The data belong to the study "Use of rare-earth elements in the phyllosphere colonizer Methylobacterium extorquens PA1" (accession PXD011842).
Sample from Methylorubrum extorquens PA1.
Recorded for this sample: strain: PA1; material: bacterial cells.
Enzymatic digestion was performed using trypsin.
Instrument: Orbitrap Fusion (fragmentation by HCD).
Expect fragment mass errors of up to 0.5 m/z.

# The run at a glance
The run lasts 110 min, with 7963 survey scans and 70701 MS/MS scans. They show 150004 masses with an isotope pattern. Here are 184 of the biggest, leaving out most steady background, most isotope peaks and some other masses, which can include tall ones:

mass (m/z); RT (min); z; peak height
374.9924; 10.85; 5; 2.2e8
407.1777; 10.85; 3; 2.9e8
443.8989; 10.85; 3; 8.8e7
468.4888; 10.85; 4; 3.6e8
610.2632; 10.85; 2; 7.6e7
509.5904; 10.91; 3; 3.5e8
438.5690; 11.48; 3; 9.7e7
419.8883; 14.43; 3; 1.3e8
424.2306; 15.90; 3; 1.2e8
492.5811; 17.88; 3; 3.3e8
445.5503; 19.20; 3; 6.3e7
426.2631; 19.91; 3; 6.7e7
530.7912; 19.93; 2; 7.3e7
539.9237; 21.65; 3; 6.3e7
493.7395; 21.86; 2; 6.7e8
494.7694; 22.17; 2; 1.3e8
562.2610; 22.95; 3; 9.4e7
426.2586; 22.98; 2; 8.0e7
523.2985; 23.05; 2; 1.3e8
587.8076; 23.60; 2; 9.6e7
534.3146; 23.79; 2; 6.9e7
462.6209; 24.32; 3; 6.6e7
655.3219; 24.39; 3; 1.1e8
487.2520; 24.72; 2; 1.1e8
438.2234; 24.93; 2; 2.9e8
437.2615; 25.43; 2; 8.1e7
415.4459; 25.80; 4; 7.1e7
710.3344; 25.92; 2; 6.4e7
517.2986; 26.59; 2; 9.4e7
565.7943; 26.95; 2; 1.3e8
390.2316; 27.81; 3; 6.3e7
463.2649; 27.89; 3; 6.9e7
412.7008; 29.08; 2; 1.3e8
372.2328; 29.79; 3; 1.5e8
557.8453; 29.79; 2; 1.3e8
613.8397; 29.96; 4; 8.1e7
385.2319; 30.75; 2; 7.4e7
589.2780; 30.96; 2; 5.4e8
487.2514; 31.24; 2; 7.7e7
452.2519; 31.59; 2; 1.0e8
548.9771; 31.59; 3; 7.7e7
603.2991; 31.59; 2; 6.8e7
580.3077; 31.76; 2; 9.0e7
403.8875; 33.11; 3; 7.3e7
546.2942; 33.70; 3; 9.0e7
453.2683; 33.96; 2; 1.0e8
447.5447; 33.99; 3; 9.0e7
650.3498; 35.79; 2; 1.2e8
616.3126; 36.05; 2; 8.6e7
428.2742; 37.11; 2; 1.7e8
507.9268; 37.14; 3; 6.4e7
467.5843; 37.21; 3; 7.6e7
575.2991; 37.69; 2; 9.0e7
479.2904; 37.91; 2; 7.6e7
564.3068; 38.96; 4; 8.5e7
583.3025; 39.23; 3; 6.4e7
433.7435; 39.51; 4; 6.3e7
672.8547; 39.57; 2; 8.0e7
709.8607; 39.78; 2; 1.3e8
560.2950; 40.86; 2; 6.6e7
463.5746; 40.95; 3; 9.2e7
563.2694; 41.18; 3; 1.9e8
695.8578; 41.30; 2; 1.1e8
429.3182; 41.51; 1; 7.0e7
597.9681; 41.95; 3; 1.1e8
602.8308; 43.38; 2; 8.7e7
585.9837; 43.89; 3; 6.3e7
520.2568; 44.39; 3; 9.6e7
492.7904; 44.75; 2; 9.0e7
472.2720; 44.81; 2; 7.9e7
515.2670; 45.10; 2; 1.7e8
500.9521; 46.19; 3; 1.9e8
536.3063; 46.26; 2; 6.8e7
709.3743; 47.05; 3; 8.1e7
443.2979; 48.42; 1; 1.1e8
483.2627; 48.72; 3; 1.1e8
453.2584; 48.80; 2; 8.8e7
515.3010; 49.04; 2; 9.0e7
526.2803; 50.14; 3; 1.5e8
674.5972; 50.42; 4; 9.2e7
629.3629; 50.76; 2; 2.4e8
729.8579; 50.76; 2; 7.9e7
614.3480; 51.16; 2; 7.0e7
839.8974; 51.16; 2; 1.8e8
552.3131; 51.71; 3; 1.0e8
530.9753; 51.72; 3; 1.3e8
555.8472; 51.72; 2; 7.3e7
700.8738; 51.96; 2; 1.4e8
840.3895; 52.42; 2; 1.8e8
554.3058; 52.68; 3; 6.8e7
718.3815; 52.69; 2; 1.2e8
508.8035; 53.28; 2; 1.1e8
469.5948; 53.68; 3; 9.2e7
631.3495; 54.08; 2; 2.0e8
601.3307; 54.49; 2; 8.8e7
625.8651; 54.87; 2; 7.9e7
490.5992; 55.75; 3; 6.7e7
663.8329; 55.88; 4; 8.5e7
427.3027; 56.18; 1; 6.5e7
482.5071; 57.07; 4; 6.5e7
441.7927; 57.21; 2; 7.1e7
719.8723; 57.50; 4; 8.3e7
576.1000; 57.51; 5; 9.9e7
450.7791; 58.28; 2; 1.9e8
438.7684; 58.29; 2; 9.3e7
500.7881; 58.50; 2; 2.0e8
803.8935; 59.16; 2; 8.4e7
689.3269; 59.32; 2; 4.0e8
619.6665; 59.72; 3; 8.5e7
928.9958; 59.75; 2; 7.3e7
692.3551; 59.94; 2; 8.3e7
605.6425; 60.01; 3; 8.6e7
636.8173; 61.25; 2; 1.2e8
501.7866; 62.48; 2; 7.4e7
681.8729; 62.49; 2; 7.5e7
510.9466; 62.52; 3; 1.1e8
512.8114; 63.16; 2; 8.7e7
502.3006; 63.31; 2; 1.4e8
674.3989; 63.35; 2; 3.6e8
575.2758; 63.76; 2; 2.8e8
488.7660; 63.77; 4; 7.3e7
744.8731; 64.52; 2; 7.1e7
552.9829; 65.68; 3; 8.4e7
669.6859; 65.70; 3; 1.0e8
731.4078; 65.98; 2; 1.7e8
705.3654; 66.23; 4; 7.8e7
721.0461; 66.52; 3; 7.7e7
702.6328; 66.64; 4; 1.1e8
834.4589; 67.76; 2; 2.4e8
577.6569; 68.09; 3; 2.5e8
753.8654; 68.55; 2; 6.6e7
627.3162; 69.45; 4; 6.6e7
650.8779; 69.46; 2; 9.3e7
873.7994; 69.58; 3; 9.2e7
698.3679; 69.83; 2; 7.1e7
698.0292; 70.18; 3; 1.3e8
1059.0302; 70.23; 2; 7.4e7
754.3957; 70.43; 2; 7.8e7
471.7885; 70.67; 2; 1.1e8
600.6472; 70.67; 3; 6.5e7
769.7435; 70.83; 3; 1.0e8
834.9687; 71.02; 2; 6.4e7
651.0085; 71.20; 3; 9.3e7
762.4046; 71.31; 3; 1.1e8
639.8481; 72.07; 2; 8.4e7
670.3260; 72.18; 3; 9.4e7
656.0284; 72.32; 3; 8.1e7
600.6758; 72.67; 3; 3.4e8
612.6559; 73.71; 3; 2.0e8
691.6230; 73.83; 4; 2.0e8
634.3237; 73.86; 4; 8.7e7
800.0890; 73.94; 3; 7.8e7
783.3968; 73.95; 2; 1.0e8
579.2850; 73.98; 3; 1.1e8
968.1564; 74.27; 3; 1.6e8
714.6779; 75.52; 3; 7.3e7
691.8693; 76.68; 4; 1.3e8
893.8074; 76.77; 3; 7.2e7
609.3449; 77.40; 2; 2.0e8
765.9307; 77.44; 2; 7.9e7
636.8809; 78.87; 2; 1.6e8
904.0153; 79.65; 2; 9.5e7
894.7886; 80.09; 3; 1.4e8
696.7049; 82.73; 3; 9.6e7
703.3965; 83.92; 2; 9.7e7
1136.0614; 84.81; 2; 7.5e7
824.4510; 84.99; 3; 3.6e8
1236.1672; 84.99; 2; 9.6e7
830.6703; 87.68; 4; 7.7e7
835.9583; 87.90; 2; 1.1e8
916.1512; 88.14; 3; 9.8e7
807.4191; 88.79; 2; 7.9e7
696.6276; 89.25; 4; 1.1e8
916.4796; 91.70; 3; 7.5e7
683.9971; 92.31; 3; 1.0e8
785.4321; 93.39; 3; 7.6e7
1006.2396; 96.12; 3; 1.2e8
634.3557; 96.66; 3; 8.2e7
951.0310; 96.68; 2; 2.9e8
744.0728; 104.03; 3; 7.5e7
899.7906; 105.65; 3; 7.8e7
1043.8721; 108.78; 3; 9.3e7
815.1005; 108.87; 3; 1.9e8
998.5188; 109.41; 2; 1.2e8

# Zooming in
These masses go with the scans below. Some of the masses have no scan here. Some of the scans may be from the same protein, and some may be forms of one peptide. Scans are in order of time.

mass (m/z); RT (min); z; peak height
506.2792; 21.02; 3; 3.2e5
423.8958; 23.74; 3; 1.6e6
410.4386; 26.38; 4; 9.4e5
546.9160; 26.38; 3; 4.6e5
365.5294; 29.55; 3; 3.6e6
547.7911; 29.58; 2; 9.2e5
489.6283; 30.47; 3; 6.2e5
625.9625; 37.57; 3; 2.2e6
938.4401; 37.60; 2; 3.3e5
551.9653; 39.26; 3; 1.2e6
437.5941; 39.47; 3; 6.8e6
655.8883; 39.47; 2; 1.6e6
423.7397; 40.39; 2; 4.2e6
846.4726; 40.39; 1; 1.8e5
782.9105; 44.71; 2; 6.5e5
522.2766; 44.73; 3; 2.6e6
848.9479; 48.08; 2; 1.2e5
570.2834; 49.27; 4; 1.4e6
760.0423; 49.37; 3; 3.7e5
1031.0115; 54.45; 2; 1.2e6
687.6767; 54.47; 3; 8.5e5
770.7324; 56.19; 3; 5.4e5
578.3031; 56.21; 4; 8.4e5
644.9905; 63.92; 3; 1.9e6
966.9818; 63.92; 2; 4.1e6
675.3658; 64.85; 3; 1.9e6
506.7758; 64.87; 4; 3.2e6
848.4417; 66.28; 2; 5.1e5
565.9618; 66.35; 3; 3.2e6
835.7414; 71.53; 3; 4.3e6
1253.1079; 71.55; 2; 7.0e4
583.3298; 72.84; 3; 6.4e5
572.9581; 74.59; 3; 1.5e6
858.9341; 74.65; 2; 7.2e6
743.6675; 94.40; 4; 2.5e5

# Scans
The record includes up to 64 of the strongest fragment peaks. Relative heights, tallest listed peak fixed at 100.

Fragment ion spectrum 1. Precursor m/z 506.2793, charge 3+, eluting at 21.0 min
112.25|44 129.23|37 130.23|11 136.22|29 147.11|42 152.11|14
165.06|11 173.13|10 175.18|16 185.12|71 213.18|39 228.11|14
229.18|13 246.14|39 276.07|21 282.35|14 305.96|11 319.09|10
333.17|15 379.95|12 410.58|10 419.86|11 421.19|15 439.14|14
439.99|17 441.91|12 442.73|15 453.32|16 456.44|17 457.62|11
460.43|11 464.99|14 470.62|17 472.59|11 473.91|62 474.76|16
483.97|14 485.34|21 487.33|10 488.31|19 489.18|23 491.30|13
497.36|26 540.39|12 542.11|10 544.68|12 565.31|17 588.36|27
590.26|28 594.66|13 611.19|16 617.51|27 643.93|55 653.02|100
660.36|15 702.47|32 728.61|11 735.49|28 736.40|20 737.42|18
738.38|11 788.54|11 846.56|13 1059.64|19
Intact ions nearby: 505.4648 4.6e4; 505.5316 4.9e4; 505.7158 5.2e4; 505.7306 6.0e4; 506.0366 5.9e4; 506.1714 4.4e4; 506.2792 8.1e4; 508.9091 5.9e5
Assignment: LVESDGKAKLDDVK
Match confidence: very high
Source protein: PQQ-dependent aldose sugar dehydrogenase (Asd), signal peptide (yliI, A0A1P8QND1, Methylorubrum extorquens)
Peaks accounted for:
  129.23 y1-H2O+
  147.11 y1+
  185.12 a2+
  213.18 b2+
  228.11 y2-H2O+
  246.14 y2+
  464.99 b9++
  487.33 y9++
  544.68 y10++
  588.36 y11++
  643.93 y12-H2O++
  653.02 y12++
  702.47 y13++
  788.54 y7+

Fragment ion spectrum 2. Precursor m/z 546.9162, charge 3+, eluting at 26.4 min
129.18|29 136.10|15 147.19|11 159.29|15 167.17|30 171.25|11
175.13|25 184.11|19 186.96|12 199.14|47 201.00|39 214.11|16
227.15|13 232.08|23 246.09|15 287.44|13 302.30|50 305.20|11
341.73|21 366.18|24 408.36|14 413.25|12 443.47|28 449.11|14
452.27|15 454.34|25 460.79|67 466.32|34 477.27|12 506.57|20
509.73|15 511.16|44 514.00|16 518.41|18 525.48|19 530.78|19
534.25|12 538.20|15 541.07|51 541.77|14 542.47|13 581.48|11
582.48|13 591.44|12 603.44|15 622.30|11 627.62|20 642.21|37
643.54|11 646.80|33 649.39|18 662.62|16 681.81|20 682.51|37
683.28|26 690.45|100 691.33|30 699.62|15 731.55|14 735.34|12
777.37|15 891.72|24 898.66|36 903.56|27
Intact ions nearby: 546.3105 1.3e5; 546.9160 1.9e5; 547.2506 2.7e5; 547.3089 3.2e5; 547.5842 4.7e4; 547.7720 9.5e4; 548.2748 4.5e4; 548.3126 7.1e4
Assignment: QMPTYDGDKHFGSR
Match confidence: very high
Source protein: PQQ-dependent aldose sugar dehydrogenase (Asd), signal peptide (yliI, A0A1P8QND1, Methylorubrum extorquens)
Peaks accounted for:
  136.10 Y immonium
  175.13 y1+
  232.08 a2+
  452.27 y8++
  460.79 y12+++
  466.32 y4+
  509.73 y9++ or b9-H2O++
  541.07 parent-H2O+++
  591.44 y10++
  603.44 y5+
  642.21 y11++
  690.45 y12++
  731.55 y6+
  903.56 y8+

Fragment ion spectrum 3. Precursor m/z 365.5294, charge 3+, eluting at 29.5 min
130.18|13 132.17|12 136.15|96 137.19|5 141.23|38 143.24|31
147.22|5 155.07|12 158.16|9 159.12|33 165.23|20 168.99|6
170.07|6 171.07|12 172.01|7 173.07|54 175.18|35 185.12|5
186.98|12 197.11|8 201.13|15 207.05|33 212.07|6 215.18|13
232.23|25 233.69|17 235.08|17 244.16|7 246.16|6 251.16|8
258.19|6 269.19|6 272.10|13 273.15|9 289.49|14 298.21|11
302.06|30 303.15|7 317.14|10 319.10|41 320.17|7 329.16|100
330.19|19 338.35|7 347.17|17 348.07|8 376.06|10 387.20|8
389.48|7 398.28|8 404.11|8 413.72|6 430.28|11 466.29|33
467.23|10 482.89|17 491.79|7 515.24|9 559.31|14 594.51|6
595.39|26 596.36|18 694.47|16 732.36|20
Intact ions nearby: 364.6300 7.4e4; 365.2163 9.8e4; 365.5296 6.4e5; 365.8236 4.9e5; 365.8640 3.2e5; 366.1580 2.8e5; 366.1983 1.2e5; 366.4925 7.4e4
Assignment: LWTVEHGPR
Match confidence: very high
Source protein: PQQ-dependent aldose sugar dehydrogenase (Asd), signal peptide (yliI, A0A1P8QND1, Methylorubrum extorquens)
Peaks accounted for:
  158.16 y1-NH3+
  159.12 W immonium
  165.23 y3++
  175.18 y1+
  233.69 y4++
  298.21 y5++
  329.16 y3+
  398.28 y7++
  466.29 y4+
  467.23 y4+ M+1
  595.39 y5+
  694.47 y6+

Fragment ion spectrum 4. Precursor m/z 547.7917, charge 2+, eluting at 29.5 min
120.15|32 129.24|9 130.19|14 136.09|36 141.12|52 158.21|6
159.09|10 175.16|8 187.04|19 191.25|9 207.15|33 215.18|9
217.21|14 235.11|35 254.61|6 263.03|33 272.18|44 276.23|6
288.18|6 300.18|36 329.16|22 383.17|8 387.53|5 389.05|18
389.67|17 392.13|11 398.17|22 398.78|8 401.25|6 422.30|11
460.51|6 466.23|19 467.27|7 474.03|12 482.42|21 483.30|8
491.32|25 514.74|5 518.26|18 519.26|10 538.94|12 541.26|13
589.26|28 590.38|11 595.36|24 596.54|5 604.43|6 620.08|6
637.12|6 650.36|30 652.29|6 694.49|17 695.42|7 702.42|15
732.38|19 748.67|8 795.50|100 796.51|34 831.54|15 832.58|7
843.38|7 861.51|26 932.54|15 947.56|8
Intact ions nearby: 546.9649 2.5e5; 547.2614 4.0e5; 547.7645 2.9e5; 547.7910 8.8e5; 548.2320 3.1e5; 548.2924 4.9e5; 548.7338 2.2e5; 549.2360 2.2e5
Same neutral mass as scan 3, at another charge and at about the same time. The peaks in common include scan 3's y1+, y3+, y4+, y5+, y6+ and y7++.
Assignment: LWTVEHGPR
Match confidence: very high
Source protein: PQQ-dependent aldose sugar dehydrogenase (Asd), signal peptide (yliI, A0A1P8QND1, Methylorubrum extorquens)
Peaks accounted for:
  158.21 y1-NH3+
  159.09 W immonium
  175.16 y1+
  272.18 y2+ or a2+
  300.18 b2+
  329.16 y3+
  383.17 b3-H2O+
  398.17 y7++
  401.25 b3+
  466.23 y4+
  467.27 y4+ M+1
  482.42 y8-H2O++ or b4-H2O+
  491.32 y8++
  538.94 parent-H2O++
  595.36 y5+
  596.54 y5+ M+1
  694.49 y6+
  695.42 y6+ M+1
  795.50 y7+
  796.51 y7+ M+1

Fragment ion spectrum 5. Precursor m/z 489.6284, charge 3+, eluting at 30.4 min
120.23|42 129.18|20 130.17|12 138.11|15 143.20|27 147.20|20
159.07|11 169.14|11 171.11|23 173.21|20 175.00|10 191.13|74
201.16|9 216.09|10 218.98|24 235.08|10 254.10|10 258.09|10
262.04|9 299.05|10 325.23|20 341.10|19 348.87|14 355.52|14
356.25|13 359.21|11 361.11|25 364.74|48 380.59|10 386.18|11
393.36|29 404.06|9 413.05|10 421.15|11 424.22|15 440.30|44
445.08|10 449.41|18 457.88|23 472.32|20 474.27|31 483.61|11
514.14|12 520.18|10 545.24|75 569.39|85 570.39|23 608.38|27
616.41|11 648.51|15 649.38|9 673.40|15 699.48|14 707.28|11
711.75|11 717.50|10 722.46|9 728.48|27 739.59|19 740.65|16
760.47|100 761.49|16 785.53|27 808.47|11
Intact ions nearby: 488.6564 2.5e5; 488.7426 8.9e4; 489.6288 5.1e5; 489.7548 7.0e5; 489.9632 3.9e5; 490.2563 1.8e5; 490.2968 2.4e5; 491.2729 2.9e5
Assignment: RLAVELGPVQEKK
Match confidence: very high
Source protein: Tat pathway signal protein (TK0001_4377, A0A2N9AUH6, Methylorubrum extorquens)
Peaks accounted for:
  129.18 a1+ or y1-H2O+
  147.20 y1+
  364.74 y6++
  393.36 y7++
  440.30 b4+
  569.39 b5+
  570.39 b5+ M+1
  728.48 y6+
  785.53 y7+

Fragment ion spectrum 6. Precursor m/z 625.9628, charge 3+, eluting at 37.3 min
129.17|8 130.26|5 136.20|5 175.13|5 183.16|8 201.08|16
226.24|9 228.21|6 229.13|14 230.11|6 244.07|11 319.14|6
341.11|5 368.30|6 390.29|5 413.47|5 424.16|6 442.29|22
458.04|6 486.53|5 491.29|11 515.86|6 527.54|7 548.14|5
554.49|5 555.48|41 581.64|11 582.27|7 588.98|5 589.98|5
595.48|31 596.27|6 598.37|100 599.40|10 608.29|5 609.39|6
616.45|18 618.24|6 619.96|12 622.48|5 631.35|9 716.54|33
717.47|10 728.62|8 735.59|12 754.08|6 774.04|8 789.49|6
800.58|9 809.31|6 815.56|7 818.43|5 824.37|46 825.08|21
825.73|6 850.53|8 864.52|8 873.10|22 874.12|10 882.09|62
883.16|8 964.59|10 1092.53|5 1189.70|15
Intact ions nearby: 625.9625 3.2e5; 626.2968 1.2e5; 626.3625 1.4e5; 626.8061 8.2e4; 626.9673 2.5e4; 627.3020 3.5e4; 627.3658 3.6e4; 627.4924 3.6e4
Assignment: IDTDGNAPKDNPFTGGEK
Match confidence: very high
Source protein: PQQ-dependent aldose sugar dehydrogenase (Asd), signal peptide (yliI, A0A1P8QND1, Methylorubrum extorquens)
Peaks accounted for:
  129.17 y1-H2O+
  229.13 b2+
  368.30 y7++
  390.29 y4+
  491.29 y5+
  595.48 y11++
  598.37 b6-H2O+
  599.40 b6-H2O+ M+1
  616.45 b6+
  619.96 b12++
  716.54 y14++
  735.59 y7+
  774.04 y15++
  815.56 y16-H2O++
  824.37 y16++
  873.10 y17-H2O++
  882.09 y17++
  964.59 y9+
  1092.53 y10+
  1189.70 y11+

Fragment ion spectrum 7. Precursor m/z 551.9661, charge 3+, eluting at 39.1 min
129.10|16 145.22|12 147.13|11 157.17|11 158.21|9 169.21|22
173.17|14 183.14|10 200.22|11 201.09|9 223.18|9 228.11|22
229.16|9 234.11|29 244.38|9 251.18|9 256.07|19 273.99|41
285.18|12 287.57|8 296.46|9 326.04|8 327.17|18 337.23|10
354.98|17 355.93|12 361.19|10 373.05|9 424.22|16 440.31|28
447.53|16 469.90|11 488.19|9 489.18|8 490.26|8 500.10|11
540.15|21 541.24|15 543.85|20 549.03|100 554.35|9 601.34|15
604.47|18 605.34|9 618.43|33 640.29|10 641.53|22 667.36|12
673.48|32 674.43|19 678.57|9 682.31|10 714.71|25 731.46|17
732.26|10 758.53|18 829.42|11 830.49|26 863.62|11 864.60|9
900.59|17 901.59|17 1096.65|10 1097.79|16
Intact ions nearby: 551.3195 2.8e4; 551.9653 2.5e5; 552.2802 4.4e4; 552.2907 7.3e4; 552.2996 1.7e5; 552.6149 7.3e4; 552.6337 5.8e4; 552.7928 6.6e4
Assignment: DGTVGQPVAGVPKVDSK
Match confidence: very high
Source protein: PQQ-dependent aldose sugar dehydrogenase (Asd), signal peptide (yliI, A0A1P8QND1, Methylorubrum extorquens)
Peaks accounted for:
  129.10 y1-H2O+
  147.13 y1+
  173.17 b2+
  234.11 y2+
  256.07 b3-H2O+
  273.99 b3+
  373.05 b4+
  549.03 y11++
  641.53 y13++
  673.48 y6+
  829.42 y8+
  900.59 y9+
  1096.65 y11+

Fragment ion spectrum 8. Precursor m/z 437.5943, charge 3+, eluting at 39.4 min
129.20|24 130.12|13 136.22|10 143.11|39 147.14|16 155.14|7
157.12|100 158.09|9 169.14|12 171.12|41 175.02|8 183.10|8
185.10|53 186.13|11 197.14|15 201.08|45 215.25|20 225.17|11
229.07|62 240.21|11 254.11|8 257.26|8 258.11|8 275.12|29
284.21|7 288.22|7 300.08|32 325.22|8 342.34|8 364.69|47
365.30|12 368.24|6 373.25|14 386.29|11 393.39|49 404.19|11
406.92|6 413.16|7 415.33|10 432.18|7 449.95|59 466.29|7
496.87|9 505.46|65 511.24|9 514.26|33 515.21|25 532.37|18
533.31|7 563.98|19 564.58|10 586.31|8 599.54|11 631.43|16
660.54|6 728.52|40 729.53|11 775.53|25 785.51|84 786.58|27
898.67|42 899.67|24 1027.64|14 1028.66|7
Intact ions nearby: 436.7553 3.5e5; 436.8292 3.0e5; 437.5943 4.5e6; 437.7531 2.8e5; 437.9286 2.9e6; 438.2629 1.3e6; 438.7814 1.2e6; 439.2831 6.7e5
Relative to scan 5, this peptide measures about 156.10 Da lighter. The peaks in common include scan 5's y1+, y6+, y6++, y7+ and y7++. Moved by the same mass: that scan's b4+ to 284.21 (b3+ here), b5+ to 413.16 (b4+ here).
Assignment: LAVELGPVQEKK
Match confidence: very high
Source protein: Tat pathway signal protein (TK0001_4377, A0A2N9AUH6, Methylorubrum extorquens)
Peaks accounted for:
  147.14 y1+
  157.12 a2+
  185.10 b2+
  257.26 y2-H2O+
  275.12 y2+
  284.21 b3+
  364.69 y6++
  386.29 y3-H2O+
  393.39 y7++
  404.19 y3+
  413.16 b4+
  449.95 y8++
  514.26 y9++
  532.37 y4+
  533.31 y4+ M+1
  563.98 y10++
  599.54 y11++
  631.43 y5+
  728.52 y6+
  729.53 y6+ M+1
  785.51 y7+
  786.58 y7+ M+1
  898.67 y8+
  899.67 y8+ M+1
  1027.64 y9+
  1028.66 y9+ M+1

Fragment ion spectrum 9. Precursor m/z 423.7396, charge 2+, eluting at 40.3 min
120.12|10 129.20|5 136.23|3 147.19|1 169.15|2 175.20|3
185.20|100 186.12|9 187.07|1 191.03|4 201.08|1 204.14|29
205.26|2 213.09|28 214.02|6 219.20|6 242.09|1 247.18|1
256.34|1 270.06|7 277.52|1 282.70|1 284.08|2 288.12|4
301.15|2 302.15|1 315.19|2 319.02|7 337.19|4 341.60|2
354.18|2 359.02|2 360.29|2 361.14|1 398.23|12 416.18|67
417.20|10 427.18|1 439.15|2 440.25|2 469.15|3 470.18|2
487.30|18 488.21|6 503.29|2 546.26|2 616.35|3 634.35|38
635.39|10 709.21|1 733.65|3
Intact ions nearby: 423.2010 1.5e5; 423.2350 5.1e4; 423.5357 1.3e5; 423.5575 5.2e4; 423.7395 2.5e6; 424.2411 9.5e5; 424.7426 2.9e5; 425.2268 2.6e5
Assignment: LVFAPDGK
Match confidence: very high
Source protein: PQQ-dependent aldose sugar dehydrogenase (Asd), signal peptide (yliI, A0A1P8QND1, Methylorubrum extorquens)
Peaks accounted for:
  120.12 F immonium
  129.20 y1-H2O+
  185.20 a2+
  204.14 y2+
  213.09 b2+
  360.29 b3+
  398.23 y4-H2O+
  416.18 y4+
  417.20 y4+ M+1
  469.15 y5-H2O+
  487.30 y5+
  488.21 y5+ M+1
  616.35 y6-H2O+
  634.35 y6+
  635.39 y6+ M+1

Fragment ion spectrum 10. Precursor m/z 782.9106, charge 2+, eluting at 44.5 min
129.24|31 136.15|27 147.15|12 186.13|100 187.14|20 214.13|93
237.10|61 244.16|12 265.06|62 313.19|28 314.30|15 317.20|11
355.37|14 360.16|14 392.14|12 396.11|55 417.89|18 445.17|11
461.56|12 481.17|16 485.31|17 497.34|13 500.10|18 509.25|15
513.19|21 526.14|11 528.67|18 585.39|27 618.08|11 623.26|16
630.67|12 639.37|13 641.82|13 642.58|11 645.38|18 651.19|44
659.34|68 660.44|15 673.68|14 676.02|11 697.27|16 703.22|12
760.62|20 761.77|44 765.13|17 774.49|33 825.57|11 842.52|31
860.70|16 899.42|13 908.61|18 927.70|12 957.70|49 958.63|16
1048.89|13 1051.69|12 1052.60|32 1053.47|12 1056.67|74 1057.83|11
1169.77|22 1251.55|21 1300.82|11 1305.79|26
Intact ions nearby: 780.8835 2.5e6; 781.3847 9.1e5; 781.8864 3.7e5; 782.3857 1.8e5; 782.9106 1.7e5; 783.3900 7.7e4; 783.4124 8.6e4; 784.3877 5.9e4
Assignment: TYMLVDNSRGPALK
Match confidence: very high
Source protein: Tat pathway signal protein (TK0001_4377, A0A2N9AUH6, Methylorubrum extorquens)
Peaks accounted for:
  129.24 y1-H2O+
  136.15 Y immonium
  147.15 y1+
  237.10 a2+
  265.06 b2+
  396.11 b3+
  485.31 y5+
  509.25 b4+
  585.39 y11++
  618.08 b11++
  651.19 y12++
  825.57 y8-NH3+
  842.52 y8+
  957.70 y9+
  958.63 y9+ M+1
  1056.67 y10+
  1057.83 y10+ M+1
  1169.77 y11+
  1300.82 y12+
  1305.79 b12+

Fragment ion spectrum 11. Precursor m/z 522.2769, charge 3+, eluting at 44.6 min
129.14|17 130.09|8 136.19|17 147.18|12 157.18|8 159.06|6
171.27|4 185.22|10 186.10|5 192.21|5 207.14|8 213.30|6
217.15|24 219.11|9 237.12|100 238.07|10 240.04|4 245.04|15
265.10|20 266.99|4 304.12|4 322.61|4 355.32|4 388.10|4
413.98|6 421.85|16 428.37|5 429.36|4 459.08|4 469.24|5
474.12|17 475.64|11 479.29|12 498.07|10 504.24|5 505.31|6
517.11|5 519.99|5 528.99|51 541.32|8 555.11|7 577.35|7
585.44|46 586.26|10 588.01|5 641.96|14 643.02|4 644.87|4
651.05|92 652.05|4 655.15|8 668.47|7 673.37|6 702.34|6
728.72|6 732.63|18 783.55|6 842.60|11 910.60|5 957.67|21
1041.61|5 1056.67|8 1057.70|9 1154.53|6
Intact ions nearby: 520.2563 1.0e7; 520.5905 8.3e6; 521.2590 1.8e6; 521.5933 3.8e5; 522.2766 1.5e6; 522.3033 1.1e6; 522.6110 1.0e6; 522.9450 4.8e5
Same neutral mass as scan 10, at another charge and at about the same time. Shared peaks include scan 10's b2+, y1+, y8+, y9+, y10+, y11++ and y12++.
Assignment: TYMLVDNSRGPALK
Match confidence: very high
Source protein: Tat pathway signal protein (TK0001_4377, A0A2N9AUH6, Methylorubrum extorquens)
Peaks accounted for:
  129.14 y1-H2O+
  136.19 Y immonium
  147.18 y1+
  237.12 a2+
  265.10 b2+
  421.85 y8++
  428.37 y4+
  479.29 y9++
  528.99 y10++
  585.44 y11++
  641.96 y12-H2O++
  651.05 y12++
  732.63 y13++
  842.60 y8+
  957.67 y9+
  1056.67 y10+

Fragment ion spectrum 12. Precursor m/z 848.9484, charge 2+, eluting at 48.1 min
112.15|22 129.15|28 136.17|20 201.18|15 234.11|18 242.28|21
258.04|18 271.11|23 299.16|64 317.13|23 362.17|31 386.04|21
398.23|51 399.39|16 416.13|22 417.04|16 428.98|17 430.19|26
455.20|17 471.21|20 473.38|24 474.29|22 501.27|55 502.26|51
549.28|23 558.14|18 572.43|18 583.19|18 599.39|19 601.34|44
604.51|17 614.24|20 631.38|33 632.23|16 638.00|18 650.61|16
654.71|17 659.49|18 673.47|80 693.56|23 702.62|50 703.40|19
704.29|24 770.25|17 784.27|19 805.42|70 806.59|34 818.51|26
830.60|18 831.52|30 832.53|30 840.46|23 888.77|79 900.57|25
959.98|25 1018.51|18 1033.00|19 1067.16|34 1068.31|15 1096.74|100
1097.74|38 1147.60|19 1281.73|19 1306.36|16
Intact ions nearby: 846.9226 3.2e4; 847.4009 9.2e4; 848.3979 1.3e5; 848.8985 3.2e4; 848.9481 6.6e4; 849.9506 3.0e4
Relative to scan 7, the neutral mass is about 43.01 Da heavier. Shared peaks include scan 7's y2+, y6+, y9+ and y11+. Moved by the same mass: scan 7's b3+ to 317.13, b4+ to 416.13.
Assignment: [+43.0058]-DGTVGQPVAGVPKVDSK
Match confidence: moderate
Source protein: PQQ-dependent aldose sugar dehydrogenase (Asd), signal peptide (yliI, A0A1P8QND1, Methylorubrum extorquens), if the peptide is right
Peaks accounted for:
  129.15 y1-H2O+
  234.11 y2+
  299.16 b3-H2O+
  317.13 b3+
  398.23 b4-H2O+
  399.39 b4-H2O+ M+1
  416.13 b4+
  455.20 b5-H2O+
  473.38 b5+
  601.34 b6+
  673.47 y6+
  770.25 y16++
  900.57 y9+
  1096.74 y11+
  1097.74 y11+ M+1
  1281.73 y13+

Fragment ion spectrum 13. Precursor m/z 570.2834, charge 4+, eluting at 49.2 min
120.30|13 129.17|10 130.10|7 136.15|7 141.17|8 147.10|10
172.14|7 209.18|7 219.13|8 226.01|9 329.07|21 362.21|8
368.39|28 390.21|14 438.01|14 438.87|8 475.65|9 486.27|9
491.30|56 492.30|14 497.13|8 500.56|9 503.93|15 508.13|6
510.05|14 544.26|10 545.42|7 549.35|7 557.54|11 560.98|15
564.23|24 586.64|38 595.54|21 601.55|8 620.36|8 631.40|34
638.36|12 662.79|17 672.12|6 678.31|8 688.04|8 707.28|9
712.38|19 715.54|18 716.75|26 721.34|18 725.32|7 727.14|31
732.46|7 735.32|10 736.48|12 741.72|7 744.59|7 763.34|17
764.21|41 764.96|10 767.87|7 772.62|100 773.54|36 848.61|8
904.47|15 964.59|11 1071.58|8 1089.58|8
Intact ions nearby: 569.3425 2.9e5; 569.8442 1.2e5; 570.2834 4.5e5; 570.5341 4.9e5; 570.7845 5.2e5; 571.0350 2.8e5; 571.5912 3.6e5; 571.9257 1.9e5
Against scan 6, this peptide measures about 402.24 Da heavier. Recurring here: that scan's y4+, y5+, y7+, y7++, y11++ and y14++. Moved by the same mass: that scan's b2+ to 631.40 (b5+ here).
Assignment: VFRIDTDGNAPKDNPFTGGEK
Match confidence: very high
Source protein: PQQ-dependent aldose sugar dehydrogenase (Asd), signal peptide (yliI, A0A1P8QND1, Methylorubrum extorquens)
Peaks accounted for:
  120.30 F immonium
  129.17 y1-H2O+
  147.10 y1+
  219.13 a2+
  368.39 y7++
  390.21 y4+
  491.30 y5+
  492.30 y5+ M+1
  510.05 b9++
  595.54 y11++
  631.40 b5+
  638.36 y6+
  678.31 y19+++
  688.04 y13++
  715.54 b13++
  716.75 y14++
  727.14 y20+++
  732.46 b6+
  735.32 y7+
  772.62 b14++
  904.47 b8+
  964.59 y9+ or b18-H2O++
  1071.58 b10-H2O+
  1089.58 b10+

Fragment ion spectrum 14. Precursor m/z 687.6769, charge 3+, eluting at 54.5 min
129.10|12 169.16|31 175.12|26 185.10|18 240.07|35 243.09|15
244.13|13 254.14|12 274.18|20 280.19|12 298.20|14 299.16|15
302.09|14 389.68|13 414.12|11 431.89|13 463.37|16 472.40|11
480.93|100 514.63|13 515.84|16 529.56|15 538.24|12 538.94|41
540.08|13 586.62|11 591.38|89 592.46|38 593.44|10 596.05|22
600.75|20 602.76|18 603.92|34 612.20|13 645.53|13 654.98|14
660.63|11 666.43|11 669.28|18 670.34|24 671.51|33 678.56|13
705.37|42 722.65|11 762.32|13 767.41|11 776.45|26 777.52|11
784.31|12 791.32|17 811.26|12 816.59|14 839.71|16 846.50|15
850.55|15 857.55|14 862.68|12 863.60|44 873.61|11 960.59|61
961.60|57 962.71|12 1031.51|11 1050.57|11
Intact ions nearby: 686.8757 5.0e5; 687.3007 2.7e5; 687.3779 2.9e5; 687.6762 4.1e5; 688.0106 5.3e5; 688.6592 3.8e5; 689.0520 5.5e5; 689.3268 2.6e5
Assignment: IEGESFQAPAAPSAGTSIAEK
Match confidence: very high
Source protein: PQQ-dependent aldose sugar dehydrogenase (Asd), signal peptide (yliI, A0A1P8QND1, Methylorubrum extorquens)
Peaks accounted for:
  129.10 y1-H2O+
  243.09 b2+
  274.18 y5++
  480.93 y10++
  515.84 b10++
  600.75 y13++
  705.37 y7+
  776.45 y8+
  777.52 y8+ M+1
  791.32 b7+
  846.50 y9-NH3+
  863.60 y9+
  960.59 y10+
  1031.51 y11+

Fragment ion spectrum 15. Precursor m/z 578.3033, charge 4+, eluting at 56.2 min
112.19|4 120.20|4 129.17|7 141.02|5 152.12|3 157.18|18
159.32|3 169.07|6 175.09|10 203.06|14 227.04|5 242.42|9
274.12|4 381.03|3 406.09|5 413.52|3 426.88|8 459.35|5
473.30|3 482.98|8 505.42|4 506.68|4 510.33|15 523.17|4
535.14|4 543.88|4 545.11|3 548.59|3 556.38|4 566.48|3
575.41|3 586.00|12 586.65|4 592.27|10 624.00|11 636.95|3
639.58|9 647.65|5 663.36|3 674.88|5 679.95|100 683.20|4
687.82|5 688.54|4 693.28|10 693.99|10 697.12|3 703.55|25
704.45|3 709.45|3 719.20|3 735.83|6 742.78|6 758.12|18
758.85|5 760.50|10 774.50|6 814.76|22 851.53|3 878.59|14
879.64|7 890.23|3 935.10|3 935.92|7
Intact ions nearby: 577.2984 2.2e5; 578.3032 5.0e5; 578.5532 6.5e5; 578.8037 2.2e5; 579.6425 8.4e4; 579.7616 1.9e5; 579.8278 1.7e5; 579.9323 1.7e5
Assignment: SDAPALKIELNRLEPAGEAC[+57.0215]R
Match confidence: very high
Source protein: Tat pathway signal protein (TK0001_4377, A0A2N9AUH6, Methylorubrum extorquens)
Peaks accounted for:
  157.18 y1-H2O+
  175.09 y1+
  203.06 b2+
  274.12 b3+
  406.09 y3+
  535.14 y4+
  586.00 y15+++
  592.27 y5+
  624.00 y16+++
  636.95 y11++
  663.36 y6+
  679.95 y18+++
  693.28 y12++
  703.55 y19+++
  758.12 y13++
  760.50 y7+
  814.76 y14++
  878.59 y15++
  935.10 y16++

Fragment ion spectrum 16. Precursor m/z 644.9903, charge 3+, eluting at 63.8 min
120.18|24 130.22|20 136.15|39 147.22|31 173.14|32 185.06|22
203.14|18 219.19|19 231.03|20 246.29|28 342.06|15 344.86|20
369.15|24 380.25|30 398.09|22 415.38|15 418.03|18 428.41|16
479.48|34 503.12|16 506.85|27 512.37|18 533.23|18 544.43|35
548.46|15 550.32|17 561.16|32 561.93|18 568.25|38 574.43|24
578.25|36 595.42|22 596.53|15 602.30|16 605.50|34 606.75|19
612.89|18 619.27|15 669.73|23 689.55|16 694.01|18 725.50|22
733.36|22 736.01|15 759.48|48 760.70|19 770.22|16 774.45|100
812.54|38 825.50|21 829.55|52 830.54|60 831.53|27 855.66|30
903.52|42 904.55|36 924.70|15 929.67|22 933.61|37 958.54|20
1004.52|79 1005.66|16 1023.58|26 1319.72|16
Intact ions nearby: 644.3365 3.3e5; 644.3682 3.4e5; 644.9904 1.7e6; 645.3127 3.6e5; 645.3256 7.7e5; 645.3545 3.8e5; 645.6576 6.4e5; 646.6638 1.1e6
Assignment: VGPDGAVYAVTEDDGQIVK
Match confidence: very high
Source protein: PQQ-dependent aldose sugar dehydrogenase (Asd), signal peptide (yliI, A0A1P8QND1, Methylorubrum extorquens)
Peaks accounted for:
  130.22 y1-NH3+
  136.15 Y immonium
  147.22 y1+
  246.29 y2+
  369.15 b4+
  503.12 y9++
  506.85 b11-H2O++
  544.43 y5+
  669.73 y12++
  759.48 b8+
  774.45 y7+
  830.54 b9+
  831.53 b9+ M+1
  903.52 y8+
  929.67 b10+
  1004.52 y9+
  1005.66 y9+ M+1
  1319.72 y12-H2O+

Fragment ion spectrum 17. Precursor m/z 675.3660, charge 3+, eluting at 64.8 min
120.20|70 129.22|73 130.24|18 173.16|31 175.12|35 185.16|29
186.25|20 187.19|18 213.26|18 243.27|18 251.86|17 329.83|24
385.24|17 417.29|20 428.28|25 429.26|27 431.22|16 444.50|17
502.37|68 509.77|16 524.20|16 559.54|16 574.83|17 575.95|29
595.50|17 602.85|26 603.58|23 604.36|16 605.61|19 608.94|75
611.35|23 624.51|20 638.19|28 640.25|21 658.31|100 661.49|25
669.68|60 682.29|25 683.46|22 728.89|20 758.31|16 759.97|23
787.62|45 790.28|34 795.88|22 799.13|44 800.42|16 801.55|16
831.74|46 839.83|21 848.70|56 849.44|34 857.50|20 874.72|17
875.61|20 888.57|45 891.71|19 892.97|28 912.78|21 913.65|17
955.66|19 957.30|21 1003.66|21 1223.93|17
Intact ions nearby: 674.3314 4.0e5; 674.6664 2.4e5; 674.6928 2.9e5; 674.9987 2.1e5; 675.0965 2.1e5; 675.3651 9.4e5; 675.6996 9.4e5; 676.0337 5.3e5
Assignment: SLKVDLFAFDTEGVAQKR
Match confidence: very high
Source protein: Tat pathway signal protein (TK0001_4377, A0A2N9AUH6, Methylorubrum extorquens)
Peaks accounted for:
  120.20 F immonium
  173.16 a2+
  175.12 y1+
  251.86 y4++
  428.28 b4+
  431.22 y3+
  502.37 y4+
  575.95 y10++
  608.94 y16+++
  611.35 y11++
  658.31 y6+
  669.68 parent-H2O+++
  787.62 y7+
  799.13 y14++
  848.70 y15++
  857.50 b8-NH3+
  888.57 y8+
  912.78 y16++
  1003.66 y9+ or b9-H2O+

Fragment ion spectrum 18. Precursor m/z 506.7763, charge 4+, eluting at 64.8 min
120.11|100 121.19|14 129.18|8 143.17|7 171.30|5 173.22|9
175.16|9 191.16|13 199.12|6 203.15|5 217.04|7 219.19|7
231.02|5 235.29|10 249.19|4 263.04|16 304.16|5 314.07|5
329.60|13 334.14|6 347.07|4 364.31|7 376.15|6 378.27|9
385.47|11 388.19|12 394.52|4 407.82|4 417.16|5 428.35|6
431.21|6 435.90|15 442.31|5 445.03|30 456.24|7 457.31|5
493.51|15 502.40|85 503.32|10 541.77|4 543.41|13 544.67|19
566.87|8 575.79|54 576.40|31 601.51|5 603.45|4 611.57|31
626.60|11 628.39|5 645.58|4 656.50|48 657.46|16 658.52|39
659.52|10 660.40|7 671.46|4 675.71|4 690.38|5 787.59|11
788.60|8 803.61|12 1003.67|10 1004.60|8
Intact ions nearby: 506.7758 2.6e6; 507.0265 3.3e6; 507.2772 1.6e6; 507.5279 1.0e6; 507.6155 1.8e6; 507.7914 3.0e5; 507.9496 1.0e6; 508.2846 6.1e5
The same neutral mass as scan 17, at another charge and at about the same time. The peaks in common include scan 17's b4+, y1+, y6+, y7+, y10++ and y11++.
Assignment: SLKVDLFAFDTEGVAQKR
Match confidence: very high
Source protein: Tat pathway signal protein (TK0001_4377, A0A2N9AUH6, Methylorubrum extorquens)
Peaks accounted for:
  120.11 F immonium
  173.22 a2+
  175.16 y1+
  394.52 y7++
  428.35 b4+
  445.03 y8++
  493.51 y9-H2O++
  543.41 b5+
  566.87 y10-H2O++
  575.79 y10++
  601.51 y5+
  611.57 y11++
  656.50 b6+
  657.46 b6+ M+1
  658.52 y6+
  659.52 y6+ M+1
  787.59 y7+
  803.61 b7+
  1003.67 y9+ or b9-H2O+

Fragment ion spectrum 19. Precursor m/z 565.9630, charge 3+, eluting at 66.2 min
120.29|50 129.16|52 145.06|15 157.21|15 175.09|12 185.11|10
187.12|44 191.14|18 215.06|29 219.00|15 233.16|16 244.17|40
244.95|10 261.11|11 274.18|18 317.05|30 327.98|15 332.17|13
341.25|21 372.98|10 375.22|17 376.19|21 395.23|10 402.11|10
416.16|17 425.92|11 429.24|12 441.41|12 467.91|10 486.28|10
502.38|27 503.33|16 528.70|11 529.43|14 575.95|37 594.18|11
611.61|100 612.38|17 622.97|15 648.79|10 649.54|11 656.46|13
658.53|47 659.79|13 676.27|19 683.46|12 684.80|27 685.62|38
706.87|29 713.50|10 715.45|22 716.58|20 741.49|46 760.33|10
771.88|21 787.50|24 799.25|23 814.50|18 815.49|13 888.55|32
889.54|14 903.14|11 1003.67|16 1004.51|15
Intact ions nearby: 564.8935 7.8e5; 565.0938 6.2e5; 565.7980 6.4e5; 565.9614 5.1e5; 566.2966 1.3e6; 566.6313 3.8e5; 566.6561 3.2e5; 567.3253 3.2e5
Against scan 18, this peptide measures about 328.21 Da lighter. The peaks in common include scan 18's y1+, y6+, y7+, y10++ and y11++. Moved by the same mass: that scan's b5+ to 215.06 (b2+ here).
Assignment: VDLFAFDTEGVAQKR
Match confidence: very high
Source protein: Tat pathway signal protein (TK0001_4377, A0A2N9AUH6, Methylorubrum extorquens)
Peaks accounted for:
  120.29 F immonium
  175.09 y1+
  187.12 a2+
  215.06 b2+
  502.38 y4+
  575.95 y10++
  611.61 y11++
  658.53 y6+
  684.80 y12++
  741.49 y13++
  787.50 y7+
  799.25 y14++
  888.55 y8+
  889.54 y8+ M+1
  1003.67 y9+

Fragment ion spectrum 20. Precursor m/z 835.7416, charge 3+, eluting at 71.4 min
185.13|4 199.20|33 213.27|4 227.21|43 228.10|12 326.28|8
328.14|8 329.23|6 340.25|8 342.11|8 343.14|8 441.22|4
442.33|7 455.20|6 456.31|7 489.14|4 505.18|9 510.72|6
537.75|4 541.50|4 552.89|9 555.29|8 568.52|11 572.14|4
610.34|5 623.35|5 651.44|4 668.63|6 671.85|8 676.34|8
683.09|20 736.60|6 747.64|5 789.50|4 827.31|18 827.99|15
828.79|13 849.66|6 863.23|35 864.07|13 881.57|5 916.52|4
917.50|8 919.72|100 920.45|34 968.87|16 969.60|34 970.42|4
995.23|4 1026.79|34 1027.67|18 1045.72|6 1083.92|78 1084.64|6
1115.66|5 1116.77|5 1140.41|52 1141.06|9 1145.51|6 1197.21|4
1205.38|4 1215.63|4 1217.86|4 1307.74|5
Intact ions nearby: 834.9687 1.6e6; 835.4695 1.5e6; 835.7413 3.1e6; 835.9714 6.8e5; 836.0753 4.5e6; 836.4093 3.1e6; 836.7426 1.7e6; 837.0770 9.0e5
Assignment: LLLNDVLAC[+57.0215]EGGDATRETC[+57.0215]LER
Match confidence: very high
Source protein: Tat pathway signal protein (TK0001_4377, A0A2N9AUH6, Methylorubrum extorquens)
Peaks accounted for:
  199.20 a2+
  227.21 b2+
  340.25 b3+
  568.52 y9++
  651.44 b6-NH3+
  683.09 y12++
  747.64 y13++
  789.50 y6-H2O+
  827.31 y14++
  863.23 y15++
  919.72 y16++
  968.87 y17++
  1026.79 y18++
  1083.92 y19++
  1140.41 y20++
  1307.74 y11+

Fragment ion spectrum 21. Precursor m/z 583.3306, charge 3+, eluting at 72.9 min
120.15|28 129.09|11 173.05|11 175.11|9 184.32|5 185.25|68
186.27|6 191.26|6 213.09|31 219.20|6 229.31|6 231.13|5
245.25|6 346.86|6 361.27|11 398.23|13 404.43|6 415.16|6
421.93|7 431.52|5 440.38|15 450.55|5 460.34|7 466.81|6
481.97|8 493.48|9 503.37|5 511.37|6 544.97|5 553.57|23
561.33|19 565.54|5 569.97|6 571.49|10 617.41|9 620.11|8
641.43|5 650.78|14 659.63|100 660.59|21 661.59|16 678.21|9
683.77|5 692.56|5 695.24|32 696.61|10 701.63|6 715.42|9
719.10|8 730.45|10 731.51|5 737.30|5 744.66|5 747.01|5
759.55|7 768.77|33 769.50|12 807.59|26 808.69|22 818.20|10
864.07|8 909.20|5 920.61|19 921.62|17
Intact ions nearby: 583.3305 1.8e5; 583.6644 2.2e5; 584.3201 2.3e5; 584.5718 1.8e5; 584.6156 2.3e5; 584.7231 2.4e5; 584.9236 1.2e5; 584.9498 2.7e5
Assignment: LVFAPDGKLFVTVGER
Match confidence: very high
Source protein: PQQ-dependent aldose sugar dehydrogenase (Asd), signal peptide (yliI, A0A1P8QND1, Methylorubrum extorquens)
Peaks accounted for:
  120.15 F immonium
  175.11 y1+
  185.25 a2+
  213.09 b2+
  361.27 y3+
  404.43 y7++
  431.52 b4+
  440.38 y12+++
  460.34 y4+
  553.57 y10++
  561.33 y5+
  659.63 y12++
  695.24 y13++
  768.77 y14++
  807.59 y7+
  818.20 y15++
  920.61 y8+

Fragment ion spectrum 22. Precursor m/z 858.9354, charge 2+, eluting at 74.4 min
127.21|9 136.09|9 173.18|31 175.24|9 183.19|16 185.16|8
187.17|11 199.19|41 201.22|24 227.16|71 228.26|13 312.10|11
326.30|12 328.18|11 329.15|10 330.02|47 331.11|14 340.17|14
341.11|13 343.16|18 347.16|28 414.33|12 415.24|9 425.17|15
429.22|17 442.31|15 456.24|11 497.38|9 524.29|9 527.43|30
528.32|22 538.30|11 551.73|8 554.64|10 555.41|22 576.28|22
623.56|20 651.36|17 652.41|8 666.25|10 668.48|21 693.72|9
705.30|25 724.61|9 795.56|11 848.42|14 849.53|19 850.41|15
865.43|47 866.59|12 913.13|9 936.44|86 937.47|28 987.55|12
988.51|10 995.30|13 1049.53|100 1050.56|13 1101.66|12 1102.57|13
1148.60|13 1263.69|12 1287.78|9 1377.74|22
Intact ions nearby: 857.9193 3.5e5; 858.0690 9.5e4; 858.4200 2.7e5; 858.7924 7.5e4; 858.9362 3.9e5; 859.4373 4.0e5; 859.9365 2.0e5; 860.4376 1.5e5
Assignment: LLLNDVLAC[+57.0215]EGGDATR
Match confidence: very high
Source protein: Tat pathway signal protein (TK0001_4377, A0A2N9AUH6, Methylorubrum extorquens)
Peaks accounted for:
  175.24 y1+
  199.19 a2+
  227.16 b2+
  340.17 b3+
  347.16 y3+
  576.28 y6+
  651.36 b6-NH3+
  652.41 b6-NH3+ M+1
  668.48 b6+
  705.30 y7+
  848.42 y8-NH3+
  865.43 y8+
  866.59 y8+ M+1
  936.44 y9+
  937.47 y9+ M+1
  1049.53 y10+
  1050.56 y10+ M+1
  1148.60 y11+
  1263.69 y12+
  1377.74 y13+

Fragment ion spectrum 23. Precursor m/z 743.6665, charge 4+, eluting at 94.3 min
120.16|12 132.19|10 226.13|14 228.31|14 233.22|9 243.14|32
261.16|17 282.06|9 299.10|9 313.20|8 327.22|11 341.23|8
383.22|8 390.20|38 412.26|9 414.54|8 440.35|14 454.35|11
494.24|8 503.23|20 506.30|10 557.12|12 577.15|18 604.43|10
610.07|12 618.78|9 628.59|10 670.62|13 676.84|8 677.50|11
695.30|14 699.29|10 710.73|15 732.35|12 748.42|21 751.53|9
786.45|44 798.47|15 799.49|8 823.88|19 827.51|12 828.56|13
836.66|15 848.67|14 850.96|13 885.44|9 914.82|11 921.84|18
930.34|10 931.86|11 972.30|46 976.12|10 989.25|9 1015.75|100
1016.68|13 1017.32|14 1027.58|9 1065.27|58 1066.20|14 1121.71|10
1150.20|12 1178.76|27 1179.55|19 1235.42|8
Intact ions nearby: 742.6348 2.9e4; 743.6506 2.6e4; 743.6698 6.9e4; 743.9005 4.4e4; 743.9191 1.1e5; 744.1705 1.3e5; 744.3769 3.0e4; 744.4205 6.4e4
Assignment: NQFLIGGLVSTGIVALKLDGDKVVTEER
Match confidence: very high
Source protein: PQQ-dependent aldose sugar dehydrogenase (Asd), signal peptide (yliI, A0A1P8QND1, Methylorubrum extorquens)
Peaks accounted for:
  120.16 F immonium
  226.13 b2-NH3+
  243.14 b2+
  390.20 b3+
  503.23 b4+
  677.50 y19+++
  710.73 y20+++
  732.35 y6+
  748.42 y21+++
  751.53 y13++
  786.45 y23+++
  836.66 y15++
  921.84 y17++
  972.30 y18++
  1015.75 y19++
  1065.27 y20++
  1121.71 y21++
  1150.20 y22++
  1178.76 y23++
  1235.42 y24++

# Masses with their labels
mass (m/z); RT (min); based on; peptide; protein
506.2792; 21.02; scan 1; LVESDGKAKLDDVK; yliI
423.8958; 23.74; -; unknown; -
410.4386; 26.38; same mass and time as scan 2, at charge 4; QMPTYDGDKHFGSR; yliI
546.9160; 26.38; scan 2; QMPTYDGDKHFGSR; yliI
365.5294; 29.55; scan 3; LWTVEHGPR; yliI
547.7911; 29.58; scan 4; LWTVEHGPR; yliI
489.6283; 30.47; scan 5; RLAVELGPVQEKK; Tat pathway signal protein (A0A2N9AUH6)
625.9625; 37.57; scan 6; IDTDGNAPKDNPFTGGEK; yliI
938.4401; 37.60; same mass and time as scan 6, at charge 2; IDTDGNAPKDNPFTGGEK; yliI
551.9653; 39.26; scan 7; DGTVGQPVAGVPKVDSK; yliI
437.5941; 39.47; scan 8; LAVELGPVQEKK; Tat pathway signal protein (A0A2N9AUH6)
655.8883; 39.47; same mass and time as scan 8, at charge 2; LAVELGPVQEKK; Tat pathway signal protein (A0A2N9AUH6)
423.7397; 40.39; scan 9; LVFAPDGK; yliI
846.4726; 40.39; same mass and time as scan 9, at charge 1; LVFAPDGK; yliI
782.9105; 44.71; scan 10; TYMLVDNSRGPALK; Tat pathway signal protein (A0A2N9AUH6)
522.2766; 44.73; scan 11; TYMLVDNSRGPALK; Tat pathway signal protein (A0A2N9AUH6)
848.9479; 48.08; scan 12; [+43.0058]-DGTVGQPVAGVPKVDSK (uncertain); yliI, if the peptide is right
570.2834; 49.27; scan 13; VFRIDTDGNAPKDNPFTGGEK; yliI
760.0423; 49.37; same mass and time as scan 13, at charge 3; VFRIDTDGNAPKDNPFTGGEK; yliI
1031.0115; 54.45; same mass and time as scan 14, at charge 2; IEGESFQAPAAPSAGTSIAEK; yliI
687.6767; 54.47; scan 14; IEGESFQAPAAPSAGTSIAEK; yliI
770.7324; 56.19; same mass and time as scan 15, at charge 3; SDAPALKIELNRLEPAGEAC[+57.0215]R; Tat pathway signal protein (A0A2N9AUH6)
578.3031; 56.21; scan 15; SDAPALKIELNRLEPAGEAC[+57.0215]R; Tat pathway signal protein (A0A2N9AUH6)
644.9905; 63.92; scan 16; VGPDGAVYAVTEDDGQIVK; yliI
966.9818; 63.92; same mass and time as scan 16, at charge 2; VGPDGAVYAVTEDDGQIVK; yliI
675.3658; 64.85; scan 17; SLKVDLFAFDTEGVAQKR; Tat pathway signal protein (A0A2N9AUH6)
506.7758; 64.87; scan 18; SLKVDLFAFDTEGVAQKR; Tat pathway signal protein (A0A2N9AUH6)
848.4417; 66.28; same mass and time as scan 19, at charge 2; VDLFAFDTEGVAQKR; Tat pathway signal protein (A0A2N9AUH6)
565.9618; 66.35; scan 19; VDLFAFDTEGVAQKR; Tat pathway signal protein (A0A2N9AUH6)
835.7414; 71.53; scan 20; LLLNDVLAC[+57.0215]EGGDATRETC[+57.0215]LER; Tat pathway signal protein (A0A2N9AUH6)
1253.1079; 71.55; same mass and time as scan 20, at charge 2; LLLNDVLAC[+57.0215]EGGDATRETC[+57.0215]LER; Tat pathway signal protein (A0A2N9AUH6)
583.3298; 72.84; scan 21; LVFAPDGKLFVTVGER; yliI
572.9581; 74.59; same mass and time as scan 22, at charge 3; LLLNDVLAC[+57.0215]EGGDATR; Tat pathway signal protein (A0A2N9AUH6)
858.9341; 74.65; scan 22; LLLNDVLAC[+57.0215]EGGDATR; Tat pathway signal protein (A0A2N9AUH6)
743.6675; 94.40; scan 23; NQFLIGGLVSTGIVALKLDGDKVVTEER; yliI

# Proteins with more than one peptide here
- Scans 1, 2, 3, 4, 6, 7, 9, 13, 14, 16, 21 and 23: 11 peptides of PQQ-dependent aldose sugar dehydrogenase (Asd), signal peptide (yliI, A0A1P8QND1, Methylorubrum extorquens). These scans cover residues 36-56, 120-136, 177-190, 195-224, 243-263, 287-295, 364-391 and 403-421 of its 428 residues. Scan 12 may belong here too.
- Scans 5, 8, 10, 11, 15, 17, 18, 19, 20 and 22: 8 peptides of Tat pathway signal protein (TK0001_4377, A0A2N9AUH6, Methylorubrum extorquens). These scans cover residues 43-107 and 126-147 of its 160 residues.